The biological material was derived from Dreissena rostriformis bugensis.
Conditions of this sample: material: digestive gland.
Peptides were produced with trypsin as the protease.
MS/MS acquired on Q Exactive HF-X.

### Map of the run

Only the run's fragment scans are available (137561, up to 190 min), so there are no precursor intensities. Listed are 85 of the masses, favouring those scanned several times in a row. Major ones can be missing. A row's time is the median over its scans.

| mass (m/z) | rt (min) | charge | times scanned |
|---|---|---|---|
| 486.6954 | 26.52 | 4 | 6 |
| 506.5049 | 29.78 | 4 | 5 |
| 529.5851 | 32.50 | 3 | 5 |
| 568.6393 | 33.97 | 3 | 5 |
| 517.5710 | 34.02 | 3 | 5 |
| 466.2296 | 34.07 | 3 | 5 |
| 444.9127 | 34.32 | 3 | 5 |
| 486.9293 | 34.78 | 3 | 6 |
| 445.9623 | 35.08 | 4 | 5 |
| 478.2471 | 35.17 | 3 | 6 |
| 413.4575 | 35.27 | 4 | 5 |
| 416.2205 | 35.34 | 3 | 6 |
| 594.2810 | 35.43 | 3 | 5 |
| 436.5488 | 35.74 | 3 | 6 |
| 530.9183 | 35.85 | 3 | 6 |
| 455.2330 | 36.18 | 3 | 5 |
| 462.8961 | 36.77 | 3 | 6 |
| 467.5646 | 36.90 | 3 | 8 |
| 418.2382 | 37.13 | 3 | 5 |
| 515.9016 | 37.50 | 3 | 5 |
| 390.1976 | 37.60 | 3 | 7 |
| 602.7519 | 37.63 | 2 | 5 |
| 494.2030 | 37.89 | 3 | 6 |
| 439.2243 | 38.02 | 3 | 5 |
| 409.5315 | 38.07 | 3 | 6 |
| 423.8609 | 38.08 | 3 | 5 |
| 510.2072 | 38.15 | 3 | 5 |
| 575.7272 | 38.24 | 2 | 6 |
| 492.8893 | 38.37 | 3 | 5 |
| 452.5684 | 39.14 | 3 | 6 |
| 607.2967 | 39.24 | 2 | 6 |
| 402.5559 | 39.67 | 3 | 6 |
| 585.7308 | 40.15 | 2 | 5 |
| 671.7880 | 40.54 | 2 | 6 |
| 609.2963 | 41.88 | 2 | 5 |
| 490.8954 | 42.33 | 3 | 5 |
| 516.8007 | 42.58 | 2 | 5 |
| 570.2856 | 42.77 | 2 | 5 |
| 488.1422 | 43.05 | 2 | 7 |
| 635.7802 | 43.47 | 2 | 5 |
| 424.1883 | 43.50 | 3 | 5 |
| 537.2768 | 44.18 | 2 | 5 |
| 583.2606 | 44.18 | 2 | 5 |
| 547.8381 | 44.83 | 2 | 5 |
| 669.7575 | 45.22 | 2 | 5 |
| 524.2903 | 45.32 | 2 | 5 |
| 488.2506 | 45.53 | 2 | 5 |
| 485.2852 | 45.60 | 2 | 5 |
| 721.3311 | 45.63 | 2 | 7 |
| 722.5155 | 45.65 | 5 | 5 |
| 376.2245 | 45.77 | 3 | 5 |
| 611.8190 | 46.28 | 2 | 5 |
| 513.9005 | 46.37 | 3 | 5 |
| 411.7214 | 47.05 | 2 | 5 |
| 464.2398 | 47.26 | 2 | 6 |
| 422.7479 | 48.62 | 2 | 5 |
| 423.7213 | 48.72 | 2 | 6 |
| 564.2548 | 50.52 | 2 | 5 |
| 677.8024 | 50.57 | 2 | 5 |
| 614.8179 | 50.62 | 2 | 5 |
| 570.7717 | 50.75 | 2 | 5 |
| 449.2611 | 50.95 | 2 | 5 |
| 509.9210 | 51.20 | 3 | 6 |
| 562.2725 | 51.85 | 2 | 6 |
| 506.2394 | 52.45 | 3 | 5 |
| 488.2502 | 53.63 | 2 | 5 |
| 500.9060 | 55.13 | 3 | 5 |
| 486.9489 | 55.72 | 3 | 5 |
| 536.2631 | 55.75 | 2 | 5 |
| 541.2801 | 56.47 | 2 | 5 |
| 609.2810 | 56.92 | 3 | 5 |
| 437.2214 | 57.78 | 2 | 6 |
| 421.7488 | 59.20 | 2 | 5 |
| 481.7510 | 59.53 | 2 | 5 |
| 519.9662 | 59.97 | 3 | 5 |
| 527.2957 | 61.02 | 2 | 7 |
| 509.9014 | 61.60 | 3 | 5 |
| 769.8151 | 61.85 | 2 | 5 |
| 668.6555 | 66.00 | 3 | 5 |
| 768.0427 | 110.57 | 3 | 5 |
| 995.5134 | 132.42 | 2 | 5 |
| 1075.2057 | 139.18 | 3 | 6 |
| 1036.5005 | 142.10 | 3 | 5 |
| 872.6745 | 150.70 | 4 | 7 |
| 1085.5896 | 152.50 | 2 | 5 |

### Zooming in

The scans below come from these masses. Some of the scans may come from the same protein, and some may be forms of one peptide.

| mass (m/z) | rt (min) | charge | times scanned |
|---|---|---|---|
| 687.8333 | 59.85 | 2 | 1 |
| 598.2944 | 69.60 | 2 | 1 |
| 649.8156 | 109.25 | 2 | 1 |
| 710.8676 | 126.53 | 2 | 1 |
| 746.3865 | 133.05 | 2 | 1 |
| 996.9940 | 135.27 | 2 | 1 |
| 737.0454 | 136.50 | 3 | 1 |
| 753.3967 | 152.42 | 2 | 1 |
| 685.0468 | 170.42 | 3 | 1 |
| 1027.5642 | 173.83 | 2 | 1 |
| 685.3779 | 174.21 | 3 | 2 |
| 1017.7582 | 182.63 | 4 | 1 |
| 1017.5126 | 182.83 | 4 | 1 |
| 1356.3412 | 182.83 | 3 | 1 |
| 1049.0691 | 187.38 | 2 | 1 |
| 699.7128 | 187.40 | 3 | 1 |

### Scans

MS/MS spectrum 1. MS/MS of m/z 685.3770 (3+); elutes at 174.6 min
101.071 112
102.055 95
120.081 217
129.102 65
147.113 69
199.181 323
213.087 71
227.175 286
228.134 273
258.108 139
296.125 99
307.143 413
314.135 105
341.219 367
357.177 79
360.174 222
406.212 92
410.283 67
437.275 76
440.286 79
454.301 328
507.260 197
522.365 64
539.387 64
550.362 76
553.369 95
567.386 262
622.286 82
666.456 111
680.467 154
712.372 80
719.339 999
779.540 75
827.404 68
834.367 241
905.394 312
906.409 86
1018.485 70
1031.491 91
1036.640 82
Annotation: 147.113 -> y1 | 307.143 -> y2 | 406.212 -> y3 | 507.260 -> y4 | 622.286 -> y5 | 719.339 -> y6 | 360.174 -> y6(2+) | 834.367 -> y7 | 905.394 -> y8 | 1018.485 -> y9 | 227.175 -> b2 | 454.301 -> b4 | 567.386 -> b5 | 680.467 -> b6 | 779.540 -> b7 | 1036.640 -> b9 | 129.102 -> y1-18 | 437.275 -> b4-17 | 550.362 -> b5-17 | 199.181 -> a2 | 213.087 -> int DP | 228.134 -> int IN | 258.108 -> int QE | 296.125 -> int PDT-18 | 314.135 -> int PDT | 341.219 -> int IIN | 357.177 -> int VQE | 440.286 -> int NLLV | 101.071 -> imm. Q | 102.055 -> imm. E
Peptide candidates:
1. LIINLLVQELADPDTVC(+57.02)K	very high, 99%

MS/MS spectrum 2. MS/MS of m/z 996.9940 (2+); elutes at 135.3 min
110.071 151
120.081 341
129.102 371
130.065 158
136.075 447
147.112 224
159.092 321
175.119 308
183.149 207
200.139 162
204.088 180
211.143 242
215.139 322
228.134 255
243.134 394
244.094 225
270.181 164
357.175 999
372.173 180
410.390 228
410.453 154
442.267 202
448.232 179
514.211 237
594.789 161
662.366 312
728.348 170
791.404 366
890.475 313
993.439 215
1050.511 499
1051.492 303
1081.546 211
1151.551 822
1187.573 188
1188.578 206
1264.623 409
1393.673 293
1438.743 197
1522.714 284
Annotation: 175.119 -> y1 | 448.232 -> y3 | 662.366 -> y5 | 791.404 -> y6 | 890.475 -> y7 | 1050.511 -> y8 | 1151.551 -> y9 | 1264.623 -> y10 | 1393.673 -> y11 | 1522.714 -> y12 | 243.134 -> b2 | 357.175 -> b3 | 728.348 -> b6 | 215.139 -> a2 | 200.139 -> int NL-28 | 228.134 -> int NL | 244.094 -> int EN | 372.173 -> int LEQ(+0.98)
Peptide candidates:
1. IENLEQ(+0.98)LTC(+57.02)VETLC(+57.02)LR picked at isotope +1	high, 90%

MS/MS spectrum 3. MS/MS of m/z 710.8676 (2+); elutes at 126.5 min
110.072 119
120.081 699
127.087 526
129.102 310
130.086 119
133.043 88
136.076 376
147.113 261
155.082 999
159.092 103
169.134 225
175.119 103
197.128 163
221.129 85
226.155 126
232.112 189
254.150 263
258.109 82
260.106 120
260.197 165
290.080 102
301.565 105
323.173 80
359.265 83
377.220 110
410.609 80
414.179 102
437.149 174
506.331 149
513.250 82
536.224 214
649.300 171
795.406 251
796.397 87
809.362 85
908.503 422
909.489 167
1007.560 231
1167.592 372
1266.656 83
Annotation: 147.113 -> y1 | 260.197 -> y2 | 359.265 -> y3 | 506.331 -> y4 | 795.406 -> y6 | 1007.560 -> y8 | 1167.592 -> y9 | 1266.656 -> y10 | 155.082 -> b2 | 254.150 -> b3 | 414.179 -> b4 | 513.250 -> b5 | 129.102 -> y1-18 | 130.086 -> y1-17 | 127.087 -> a2 | 226.155 -> a3 | 169.134 -> int PV-28 | 197.128 -> int PV | 232.112 -> int VC(+57.02)-28 | 260.106 -> int VC(+57.02) | 290.080 -> int C(+57.02)E | 437.149 -> int C(+57.02)EF | 120.081 -> imm. F | 133.043 -> imm. C(cam)
Peptide candidates:
1. GPVC(+57.02)VIC(+57.02)EFVLK	very high, 99%

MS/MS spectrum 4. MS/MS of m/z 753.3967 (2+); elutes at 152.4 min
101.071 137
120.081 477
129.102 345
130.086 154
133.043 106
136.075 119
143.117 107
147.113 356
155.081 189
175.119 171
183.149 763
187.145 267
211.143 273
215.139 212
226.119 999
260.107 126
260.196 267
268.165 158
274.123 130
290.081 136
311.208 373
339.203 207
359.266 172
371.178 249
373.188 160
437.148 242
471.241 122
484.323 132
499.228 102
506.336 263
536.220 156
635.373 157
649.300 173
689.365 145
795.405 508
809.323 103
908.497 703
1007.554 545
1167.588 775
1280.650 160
Compared with scan 3, this peptide measures about 85.06 Da heavier. Recurring here: scan 3's y1, y2, y3, y4, y6 and y8. Moved by the same mass: that scan's b4 to 499.228 (b5 here).
Annotation: 147.113 -> y1 | 260.196 -> y2 | 359.266 -> y3 | 506.336 -> y4 | 635.373 -> y5 | 795.405 -> y6 | 908.497 -> y7 | 1007.554 -> y8 | 1280.650 -> y10 | 689.365 -> y11(2+) | 226.119 -> b3 | 499.228 -> b5 | 129.102 -> y1-18 | 130.086 -> y1-17 | 101.071 -> a2 | 471.241 -> a5 | 155.081 -> int GP | 274.123 -> int VC(+71.04) | 290.081 -> int C(+57.02)E | 373.188 -> int VC(+71.04)V | 437.148 -> int C(+57.02)EF | 536.220 -> int C(+57.02)EFV | 120.081 -> imm. F | 133.043 -> imm. C(cam)
Peptide candidates:
1. AGPVC(+71.04)VIC(+57.02)EFVLK	moderate, 75%

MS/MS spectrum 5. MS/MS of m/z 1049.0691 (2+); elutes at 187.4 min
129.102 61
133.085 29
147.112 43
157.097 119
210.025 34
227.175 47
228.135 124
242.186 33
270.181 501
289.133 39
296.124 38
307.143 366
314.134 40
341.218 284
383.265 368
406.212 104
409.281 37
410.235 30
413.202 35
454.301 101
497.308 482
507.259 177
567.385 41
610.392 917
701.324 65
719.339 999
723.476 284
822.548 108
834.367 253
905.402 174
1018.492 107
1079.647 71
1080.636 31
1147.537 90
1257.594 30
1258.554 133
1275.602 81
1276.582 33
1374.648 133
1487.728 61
Compared with scan 1, the neutral mass is about 43.01 Da heavier. The peaks in common include that scan's y1, y2, y3, y4, y6, y7, y8 and y9. Shifted by that mass: scan 1's b4 to 497.308, b5 to 610.392, b6 to 723.476, b7 to 822.548, b9 to 1079.647.
Annotation: 147.112 -> y1 | 307.143 -> y2 | 406.212 -> y3 | 507.259 -> y4 | 719.339 -> y6 | 834.367 -> y7 | 905.402 -> y8 | 1018.492 -> y9 | 1147.537 -> y10 | 1374.648 -> y12 | 1487.728 -> y13 | 157.097 -> b1 | 270.181 -> b2 | 383.265 -> b3 | 497.308 -> b4 | 610.392 -> b5 | 723.476 -> b6 | 822.548 -> b7 | 1079.647 -> b9 | 289.133 -> y2-18 | 701.324 -> y6-18 | 1258.554 -> y11-17 | 129.102 -> a1 | 242.186 -> a2 | 227.175 -> int II | 228.135 -> int IN | 296.124 -> int PDT-18 | 314.134 -> int PDT | 341.218 -> int IIN | 413.202 -> int PDTV | 454.301 -> int IINL
Peptide candidates:
1. (+43.01)-LIINLLVQELADPDTVC(+57.02)K	high, 90%

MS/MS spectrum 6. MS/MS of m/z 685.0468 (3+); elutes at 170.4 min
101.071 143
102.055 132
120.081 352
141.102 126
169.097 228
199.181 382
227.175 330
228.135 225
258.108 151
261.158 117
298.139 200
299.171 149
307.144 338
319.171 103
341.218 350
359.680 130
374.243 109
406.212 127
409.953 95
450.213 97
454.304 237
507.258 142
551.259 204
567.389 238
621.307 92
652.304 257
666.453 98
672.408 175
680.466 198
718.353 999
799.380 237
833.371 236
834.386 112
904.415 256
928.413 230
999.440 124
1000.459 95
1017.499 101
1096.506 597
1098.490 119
Annotation: 307.144 -> y2 | 406.212 -> y3 | 507.258 -> y4 | 833.371 -> y7 | 904.415 -> y8 | 1017.499 -> y9 | 227.175 -> b2 | 454.304 -> b4 | 567.389 -> b5 | 680.466 -> b6 | 1000.459 -> y9-17 | 199.181 -> a2 | 341.218 -> int IIN | 101.071 -> imm. Q | 102.055 -> imm. E
Peptide candidates:
1. LIINLLVQELANPDTVC(+57.02)K	very high, 98%
Likely also present: IGQLFLIAVPAEFTTM(+15.99)AGR (3+), giving 299.171 -> b3 | 450.213 -> y4 | 551.259 -> y5 | 652.304 -> y6 | 672.408 -> b6 | 799.380 -> y7 | 928.413 -> y8 | 1096.506 -> y10

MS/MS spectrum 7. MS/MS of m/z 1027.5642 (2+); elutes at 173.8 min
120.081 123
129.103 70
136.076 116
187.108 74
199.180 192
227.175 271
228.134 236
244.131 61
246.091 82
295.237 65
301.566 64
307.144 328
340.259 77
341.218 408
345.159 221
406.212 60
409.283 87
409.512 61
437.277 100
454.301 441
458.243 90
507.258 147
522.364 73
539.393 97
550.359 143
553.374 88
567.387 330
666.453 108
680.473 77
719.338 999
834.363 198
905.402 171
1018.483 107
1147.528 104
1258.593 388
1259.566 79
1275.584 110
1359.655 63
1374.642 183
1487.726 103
The same neutral mass as scan 1, at another charge. Recurring here: that scan's b6, y2, y3, y4, y6, y7, y8 and y9.
Annotation: 307.144 -> y2 | 406.212 -> y3 | 507.258 -> y4 | 719.338 -> y6 | 834.363 -> y7 | 905.402 -> y8 | 1018.483 -> y9 | 1147.528 -> y10 | 1275.584 -> y11 | 1374.642 -> y12 | 1487.726 -> y13 | 227.175 -> b2 | 340.259 -> b3 | 454.301 -> b4 | 567.387 -> b5 | 680.473 -> b6 | 129.103 -> y1-18 | 437.277 -> b4-17 | 550.359 -> b5-17 | 199.180 -> a2 | 539.393 -> a5 | 228.134 -> int IN | 341.218 -> int IIN
Peptide candidates:
1. LIINLLVQELADPDTVC(+57.02)K	very high, 99%

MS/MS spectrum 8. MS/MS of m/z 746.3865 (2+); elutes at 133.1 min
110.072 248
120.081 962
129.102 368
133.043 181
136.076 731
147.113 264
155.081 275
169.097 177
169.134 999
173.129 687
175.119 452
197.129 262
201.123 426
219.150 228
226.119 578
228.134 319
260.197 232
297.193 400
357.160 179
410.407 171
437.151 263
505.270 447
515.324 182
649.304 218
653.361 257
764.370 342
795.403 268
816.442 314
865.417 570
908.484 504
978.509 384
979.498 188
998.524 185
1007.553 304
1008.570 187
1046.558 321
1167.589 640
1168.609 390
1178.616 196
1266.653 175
Relative to scan 3, the neutral mass is about 71.04 Da heavier. The peaks in common include scan 3's y1, y2, y6, y8, y9 and y10. Moved by the same mass: that scan's b2 to 226.119 (b3 here).
Annotation: 147.113 -> y1 | 260.197 -> y2 | 795.403 -> y6 | 908.484 -> y7 | 1007.553 -> y8 | 1167.589 -> y9 | 1266.653 -> y10 | 226.119 -> b3 | 129.102 -> y1-18 | 357.160 -> int PVC(+57.02) | 437.151 -> int C(+57.02)EF | 120.081 -> imm. F | 133.043 -> imm. C(cam)
Peptide candidates:
1. AGPVC(+57.02)VIC(+57.02)EFVLK	very high, 99%

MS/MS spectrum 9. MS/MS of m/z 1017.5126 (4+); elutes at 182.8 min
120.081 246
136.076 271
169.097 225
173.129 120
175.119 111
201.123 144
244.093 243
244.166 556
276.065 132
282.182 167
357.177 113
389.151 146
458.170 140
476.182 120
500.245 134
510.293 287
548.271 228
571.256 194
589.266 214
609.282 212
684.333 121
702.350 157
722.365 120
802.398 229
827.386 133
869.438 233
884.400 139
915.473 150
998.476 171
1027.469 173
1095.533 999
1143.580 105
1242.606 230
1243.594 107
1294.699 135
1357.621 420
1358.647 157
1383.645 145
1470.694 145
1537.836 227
Annotation: 244.166 -> y2 | 802.398 -> y7 | 915.473 -> y8 | 1143.580 -> y10 | 1537.836 -> y14 | 201.123 -> b2 | 476.182 -> b4 | 589.266 -> b5 | 702.350 -> b6 | 458.170 -> b4-18 | 571.256 -> b5-18 | 684.333 -> b6-18 | 173.129 -> a2 | 282.182 -> int PAI | 357.177 -> int ENL | 389.151 -> int LC(+57.02)D | 510.293 -> int PAILD | 136.076 -> imm. Y
Peptide candidates:
1. SLC(+57.02)DILPDTVTAQC(+57.02)HDVVDQYVPAILDLLSENLDPK	high, 90%
Likely also present: SLGQNPTEAELQDMINEVDADGNGTIDFPEFLTMMAR (4+), giving 175.119 -> y1 | 500.245 -> b5 | 609.282 -> y5 | 722.365 -> y6 | 827.386 -> b8 | 869.438 -> y7 | 998.476 -> y8 | 1027.469 -> b10 | 1095.533 -> y9 | 1242.606 -> y10 | 1357.621 -> y11 | 1383.645 -> b13

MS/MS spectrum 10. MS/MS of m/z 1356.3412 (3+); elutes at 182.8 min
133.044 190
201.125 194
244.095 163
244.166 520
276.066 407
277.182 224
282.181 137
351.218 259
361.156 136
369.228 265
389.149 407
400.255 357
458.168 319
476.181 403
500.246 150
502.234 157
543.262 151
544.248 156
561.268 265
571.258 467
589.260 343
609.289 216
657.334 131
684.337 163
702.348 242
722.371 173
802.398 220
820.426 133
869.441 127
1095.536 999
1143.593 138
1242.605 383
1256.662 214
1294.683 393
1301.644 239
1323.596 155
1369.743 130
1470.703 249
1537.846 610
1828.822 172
Same neutral mass as scan 9, in a different charge state and at about the same time. Shared peaks include that scan's b2, b4, b5, b6, y2, y7, y10 and y14.
Annotation: 244.166 -> y2 | 802.398 -> y7 | 1143.593 -> y10 | 1256.662 -> y11 | 1369.743 -> y12 | 1537.846 -> y14 | 201.125 -> b2 | 361.156 -> b3 | 476.181 -> b4 | 589.260 -> b5 | 702.348 -> b6 | 458.168 -> b4-18 | 571.258 -> b5-18 | 684.337 -> b6-18 | 561.268 -> a5 | 282.181 -> int PAI | 389.149 -> int LC(+57.02)D | 502.234 -> int LC(+57.02)DI | 133.044 -> imm. C(cam)
Peptide candidates:
1. SLC(+57.02)DILPDTVTAQC(+57.02)HDVVDQYVPAILDLLSENLDPK	high, 90%
Likely also present: SLGQNPTEAELQDMINEVDADGNGTIDFPEFLTMMAR (3+), giving 500.246 -> b5 | 609.289 -> y5 | 722.371 -> y6 | 869.441 -> y7 | 1095.536 -> y9 | 1242.605 -> y10 | 1470.703 -> y12

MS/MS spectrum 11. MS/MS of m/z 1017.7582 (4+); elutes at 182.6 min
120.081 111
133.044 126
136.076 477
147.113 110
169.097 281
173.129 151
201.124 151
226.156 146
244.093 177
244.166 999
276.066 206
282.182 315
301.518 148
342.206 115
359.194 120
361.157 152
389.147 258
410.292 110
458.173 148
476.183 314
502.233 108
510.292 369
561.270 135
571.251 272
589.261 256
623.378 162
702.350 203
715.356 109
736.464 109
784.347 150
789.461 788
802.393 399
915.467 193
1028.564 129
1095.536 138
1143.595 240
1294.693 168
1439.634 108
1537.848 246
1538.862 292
Annotation: 147.113 -> y1 | 244.166 -> y2 | 359.194 -> y3 | 715.356 -> y6 | 802.393 -> y7 | 915.467 -> y8 | 1028.564 -> y9 | 1143.595 -> y10 | 1537.848 -> y14 | 201.124 -> b2 | 361.157 -> b3 | 476.183 -> b4 | 589.261 -> b5 | 702.350 -> b6 | 226.156 -> y2-18 | 458.173 -> b4-18 | 571.251 -> b5-18 | 173.129 -> a2 | 561.270 -> a5 | 169.097 -> int PA | 244.093 -> int DQ | 276.066 -> int C(+57.02)D | 282.182 -> int PAI | 342.206 -> int DIL | 389.147 -> int LC(+57.02)D | 502.233 -> int LC(+57.02)DI | 510.292 -> int PAILD | 623.378 -> int PAILDL | 133.044 -> imm. C(cam) | 136.076 -> imm. Y | 1538.862 -> y14+i
Peptide candidates:
1. SLC(+57.02)DILPDTVTAQC(+57.02)HDVVDQYVPAILDLLSENLDPK picked at isotope +1	high, 85%

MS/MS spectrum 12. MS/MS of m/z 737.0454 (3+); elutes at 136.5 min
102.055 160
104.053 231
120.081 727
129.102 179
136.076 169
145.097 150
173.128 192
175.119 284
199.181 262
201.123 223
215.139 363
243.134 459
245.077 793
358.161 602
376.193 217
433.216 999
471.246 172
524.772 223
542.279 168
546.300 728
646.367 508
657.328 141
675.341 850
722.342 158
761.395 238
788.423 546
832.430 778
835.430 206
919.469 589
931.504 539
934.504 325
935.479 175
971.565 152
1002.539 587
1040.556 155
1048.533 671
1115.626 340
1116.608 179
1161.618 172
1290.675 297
Annotation: 175.119 -> y1 | 376.193 -> y3 | 433.216 -> y4 | 546.300 -> y5 | 675.341 -> y6 | 788.423 -> y7 | 919.469 -> y8 | 243.134 -> b2 | 722.342 -> b6 | 835.430 -> b7 | 934.504 -> b8 | 1048.533 -> b9 | 524.772 -> b9(2+) | 1161.618 -> b10 | 1290.675 -> b11 | 832.430 -> b14(2+) | 657.328 -> y6-18 | 215.139 -> a2 | 102.055 -> imm. E | 104.053 -> imm. M
Peptide candidates:
1. IENIDHLVNLEMLELGSNR	very high, 99%

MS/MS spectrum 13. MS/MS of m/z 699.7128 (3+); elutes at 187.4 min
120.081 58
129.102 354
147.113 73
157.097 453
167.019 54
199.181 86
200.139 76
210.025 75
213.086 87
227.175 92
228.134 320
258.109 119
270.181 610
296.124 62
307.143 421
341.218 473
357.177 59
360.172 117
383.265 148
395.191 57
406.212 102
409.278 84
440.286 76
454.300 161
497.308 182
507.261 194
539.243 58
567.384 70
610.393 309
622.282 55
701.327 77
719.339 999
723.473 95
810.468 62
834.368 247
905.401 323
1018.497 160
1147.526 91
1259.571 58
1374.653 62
The same neutral mass as scan 5, in a different charge state and at about the same time. Shared peaks include scan 5's y3, y4, y6, y7, y8, y9, y10 and y12.
Annotation: 147.113 -> y1 | 307.143 -> y2 | 406.212 -> y3 | 507.261 -> y4 | 622.282 -> y5 | 719.339 -> y6 | 360.172 -> y6(2+) | 834.368 -> y7 | 905.401 -> y8 | 1018.497 -> y9 | 1147.526 -> y10 | 1374.653 -> y12 | 157.097 -> b1 | 270.181 -> b2 | 383.265 -> b3 | 497.308 -> b4 | 610.393 -> b5 | 723.473 -> b6 | 701.327 -> y6-18 | 129.102 -> a1 | 199.181 -> int II-28 | 200.139 -> int IN-28 | 213.086 -> int DP | 227.175 -> int II | 228.134 -> int IN | 258.109 -> int QE | 341.218 -> int IIN | 357.177 -> int VQE | 440.286 -> int NLLV | 454.300 -> int IINL
Peptide candidates:
1. (+43.01)-LIINLLVQELADPDTVC(+57.02)K	high, 90%

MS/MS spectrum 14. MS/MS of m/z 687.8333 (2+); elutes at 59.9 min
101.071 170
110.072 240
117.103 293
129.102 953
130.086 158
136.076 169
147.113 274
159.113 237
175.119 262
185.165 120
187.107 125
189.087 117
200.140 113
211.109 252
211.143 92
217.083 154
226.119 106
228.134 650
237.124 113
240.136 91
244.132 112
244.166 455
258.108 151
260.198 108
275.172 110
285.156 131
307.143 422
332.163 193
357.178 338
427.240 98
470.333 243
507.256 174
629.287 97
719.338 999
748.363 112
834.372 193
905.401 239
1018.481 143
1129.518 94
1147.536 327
Compared with scan 1, this peptide measures about 679.46 Da lighter. Shared peaks include scan 1's y1, y2, y4, y6, y7, y8 and y9. Moved by the same mass: that scan's b9 to 357.178 (b3 here).
Annotation: 147.113 -> y1 | 307.143 -> y2 | 507.256 -> y4 | 719.338 -> y6 | 834.372 -> y7 | 905.401 -> y8 | 1018.481 -> y9 | 1147.536 -> y10 | 228.134 -> b2 | 357.178 -> b3 | 129.102 -> y1-18 | 130.086 -> y1-17 | 1129.518 -> y10-18 | 629.287 -> y11-18(2+) | 211.109 -> b2-17 | 200.140 -> a2 | 189.087 -> int DT-28 | 217.083 -> int DT | 258.108 -> int QE | 101.071 -> imm. Q
Peptide candidates:
1. VQELADPDTVC(+57.02)K	very high, 99%

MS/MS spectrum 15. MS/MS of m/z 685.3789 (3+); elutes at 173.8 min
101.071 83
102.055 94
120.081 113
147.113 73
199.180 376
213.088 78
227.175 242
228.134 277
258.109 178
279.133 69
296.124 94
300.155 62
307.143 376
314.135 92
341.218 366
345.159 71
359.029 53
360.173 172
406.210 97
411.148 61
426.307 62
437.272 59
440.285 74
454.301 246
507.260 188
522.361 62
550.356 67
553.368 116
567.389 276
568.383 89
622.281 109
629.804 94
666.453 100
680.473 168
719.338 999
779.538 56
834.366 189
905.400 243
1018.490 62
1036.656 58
The same neutral mass as scan 7, in a different charge state and at about the same time. Recurring here: scan 7's b6, y2, y3, y4, y6, y7, y8 and y9.
Annotation: 147.113 -> y1 | 307.143 -> y2 | 406.210 -> y3 | 507.260 -> y4 | 622.281 -> y5 | 719.338 -> y6 | 360.173 -> y6(2+) | 834.366 -> y7 | 905.400 -> y8 | 1018.490 -> y9 | 227.175 -> b2 | 454.301 -> b4 | 567.389 -> b5 | 680.473 -> b6 | 779.538 -> b7 | 437.272 -> b4-17 | 550.356 -> b5-17 | 199.180 -> a2 | 426.307 -> a4 | 213.088 -> int DP | 228.134 -> int IN | 258.109 -> int QE | 296.124 -> int PDT-18 | 300.155 -> int LAD | 314.135 -> int PDT | 341.218 -> int IIN | 440.285 -> int NLLV | 101.071 -> imm. Q | 102.055 -> imm. E
Peptide candidates:
1. LIINLLVQELADPDTVC(+57.02)K	very high, 99%

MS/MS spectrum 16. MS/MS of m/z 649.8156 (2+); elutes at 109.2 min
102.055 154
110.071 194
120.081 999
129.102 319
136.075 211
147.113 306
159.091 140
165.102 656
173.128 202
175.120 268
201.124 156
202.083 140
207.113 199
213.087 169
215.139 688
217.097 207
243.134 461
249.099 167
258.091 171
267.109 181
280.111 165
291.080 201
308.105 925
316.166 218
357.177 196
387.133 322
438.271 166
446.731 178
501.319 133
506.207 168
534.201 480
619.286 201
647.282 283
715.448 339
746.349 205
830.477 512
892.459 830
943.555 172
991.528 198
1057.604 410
Annotation: 147.113 -> y1 | 892.459 -> y7 | 446.731 -> y7(2+) | 991.528 -> y8 | 308.105 -> b2 | 129.102 -> y1-18 | 280.111 -> a2 | 387.133 -> int PC(+57.02)E | 534.201 -> int PC(+57.02)EF | 647.282 -> int PC(+57.02)EFI | 746.349 -> int PC(+57.02)EFIV | 102.055 -> imm. E | 120.081 -> imm. F
Peptide candidates:
1. FC(+57.02)VPC(+57.02)EFIVK	moderate, 65%

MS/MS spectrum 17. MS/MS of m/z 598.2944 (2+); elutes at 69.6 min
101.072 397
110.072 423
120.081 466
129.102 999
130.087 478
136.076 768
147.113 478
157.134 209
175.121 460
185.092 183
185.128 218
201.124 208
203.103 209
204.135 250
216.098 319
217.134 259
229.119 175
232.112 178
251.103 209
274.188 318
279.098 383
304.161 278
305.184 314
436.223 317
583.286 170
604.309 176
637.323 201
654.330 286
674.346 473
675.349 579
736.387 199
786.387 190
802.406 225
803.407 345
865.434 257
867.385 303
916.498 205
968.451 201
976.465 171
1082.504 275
Annotation: 147.113 -> y1 | 637.323 -> y5 | 736.387 -> y6 | 865.434 -> y7 | 203.103 -> b2 | 129.102 -> y1-18 | 130.087 -> y1-17 | 976.465 -> y8-17 | 185.092 -> b2-18 | 101.072 -> imm. Q | 120.081 -> imm. F
Peptide candidates:
1. TTQEVEDFVK	very high, 99%

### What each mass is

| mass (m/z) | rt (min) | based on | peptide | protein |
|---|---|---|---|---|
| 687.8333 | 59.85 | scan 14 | VQELADPDTVC(+57.02)K | Pulmonary surfactant-associated protein B (A0A9D4LRY6) |
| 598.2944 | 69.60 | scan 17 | TTQEVEDFVK | Pulmonary surfactant-associated protein B (A0A9D4LRY6) |
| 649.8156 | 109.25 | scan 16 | FC(+57.02)VPC(+57.02)EFIVK (uncertain) | Pulmonary surfactant-associated protein B (A0A9D4LRY6), if the peptide is right |
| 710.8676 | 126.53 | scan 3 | GPVC(+57.02)VIC(+57.02)EFVLK | Pulmonary surfactant-associated protein B (A0A9D4LRY6) |
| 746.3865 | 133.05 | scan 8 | AGPVC(+57.02)VIC(+57.02)EFVLK | Pulmonary surfactant-associated protein B (A0A9D4LRY6) |
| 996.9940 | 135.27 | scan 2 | IENLEQ(+0.98)LTC(+57.02)VETLC(+57.02)LR picked at isotope +1 | Protein phosphatase 1 regulatory subunit 7 (A0A9D4GMN7) |
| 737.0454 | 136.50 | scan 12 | IENIDHLVNLEMLELGSNR | Protein phosphatase 1 regulatory subunit 7 (A0A9D4GMN7) |
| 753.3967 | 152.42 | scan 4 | AGPVC(+71.04)VIC(+57.02)EFVLK (uncertain) | Pulmonary surfactant-associated protein B (A0A9D4LRY6), if the peptide is right |
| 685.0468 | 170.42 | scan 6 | LIINLLVQELANPDTVC(+57.02)K | Pulmonary surfactant-associated protein B (A0A9D4LRY6) |
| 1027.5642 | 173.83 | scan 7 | LIINLLVQELADPDTVC(+57.02)K | Pulmonary surfactant-associated protein B (A0A9D4LRY6) |
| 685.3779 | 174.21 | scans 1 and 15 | LIINLLVQELADPDTVC(+57.02)K | Pulmonary surfactant-associated protein B (A0A9D4LRY6) |
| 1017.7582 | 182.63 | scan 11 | SLC(+57.02)DILPDTVTAQC(+57.02)HDVVDQYVPAILDLLSENLDPK picked at isotope +1 | Pulmonary surfactant-associated protein B (A0A9D4LRY6) |
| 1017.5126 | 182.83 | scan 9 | SLC(+57.02)DILPDTVTAQC(+57.02)HDVVDQYVPAILDLLSENLDPK | Pulmonary surfactant-associated protein B (A0A9D4LRY6) |
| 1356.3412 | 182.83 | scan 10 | SLC(+57.02)DILPDTVTAQC(+57.02)HDVVDQYVPAILDLLSENLDPK | Pulmonary surfactant-associated protein B (A0A9D4LRY6) |
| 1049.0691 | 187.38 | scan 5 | (+43.01)-LIINLLVQELADPDTVC(+57.02)K | Pulmonary surfactant-associated protein B (A0A9D4LRY6) |
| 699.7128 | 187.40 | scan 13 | (+43.01)-LIINLLVQELADPDTVC(+57.02)K | Pulmonary surfactant-associated protein B (A0A9D4LRY6) |

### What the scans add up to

- Scans 1, 3, 5, 6, 7, 8, 9, 10, 11, 13, 14, 15 and 17: 7 peptides of Pulmonary surfactant-associated protein B (DPMN_026118, A0A9D4LRY6, Dreissena polymorpha). These scans cover residues 790-802, 846-863, 1038-1055 and 1105-1150 of its 1223 residues. Scans 4 and 16 may belong here too.
- Scans 2 and 12: 2 peptides of Protein phosphatase 1 regulatory subunit 7 (DPMN_119991, A0A9D4GMN7, Dreissena polymorpha). These scans cover residues 59-74 and 147-165 of its 335 residues.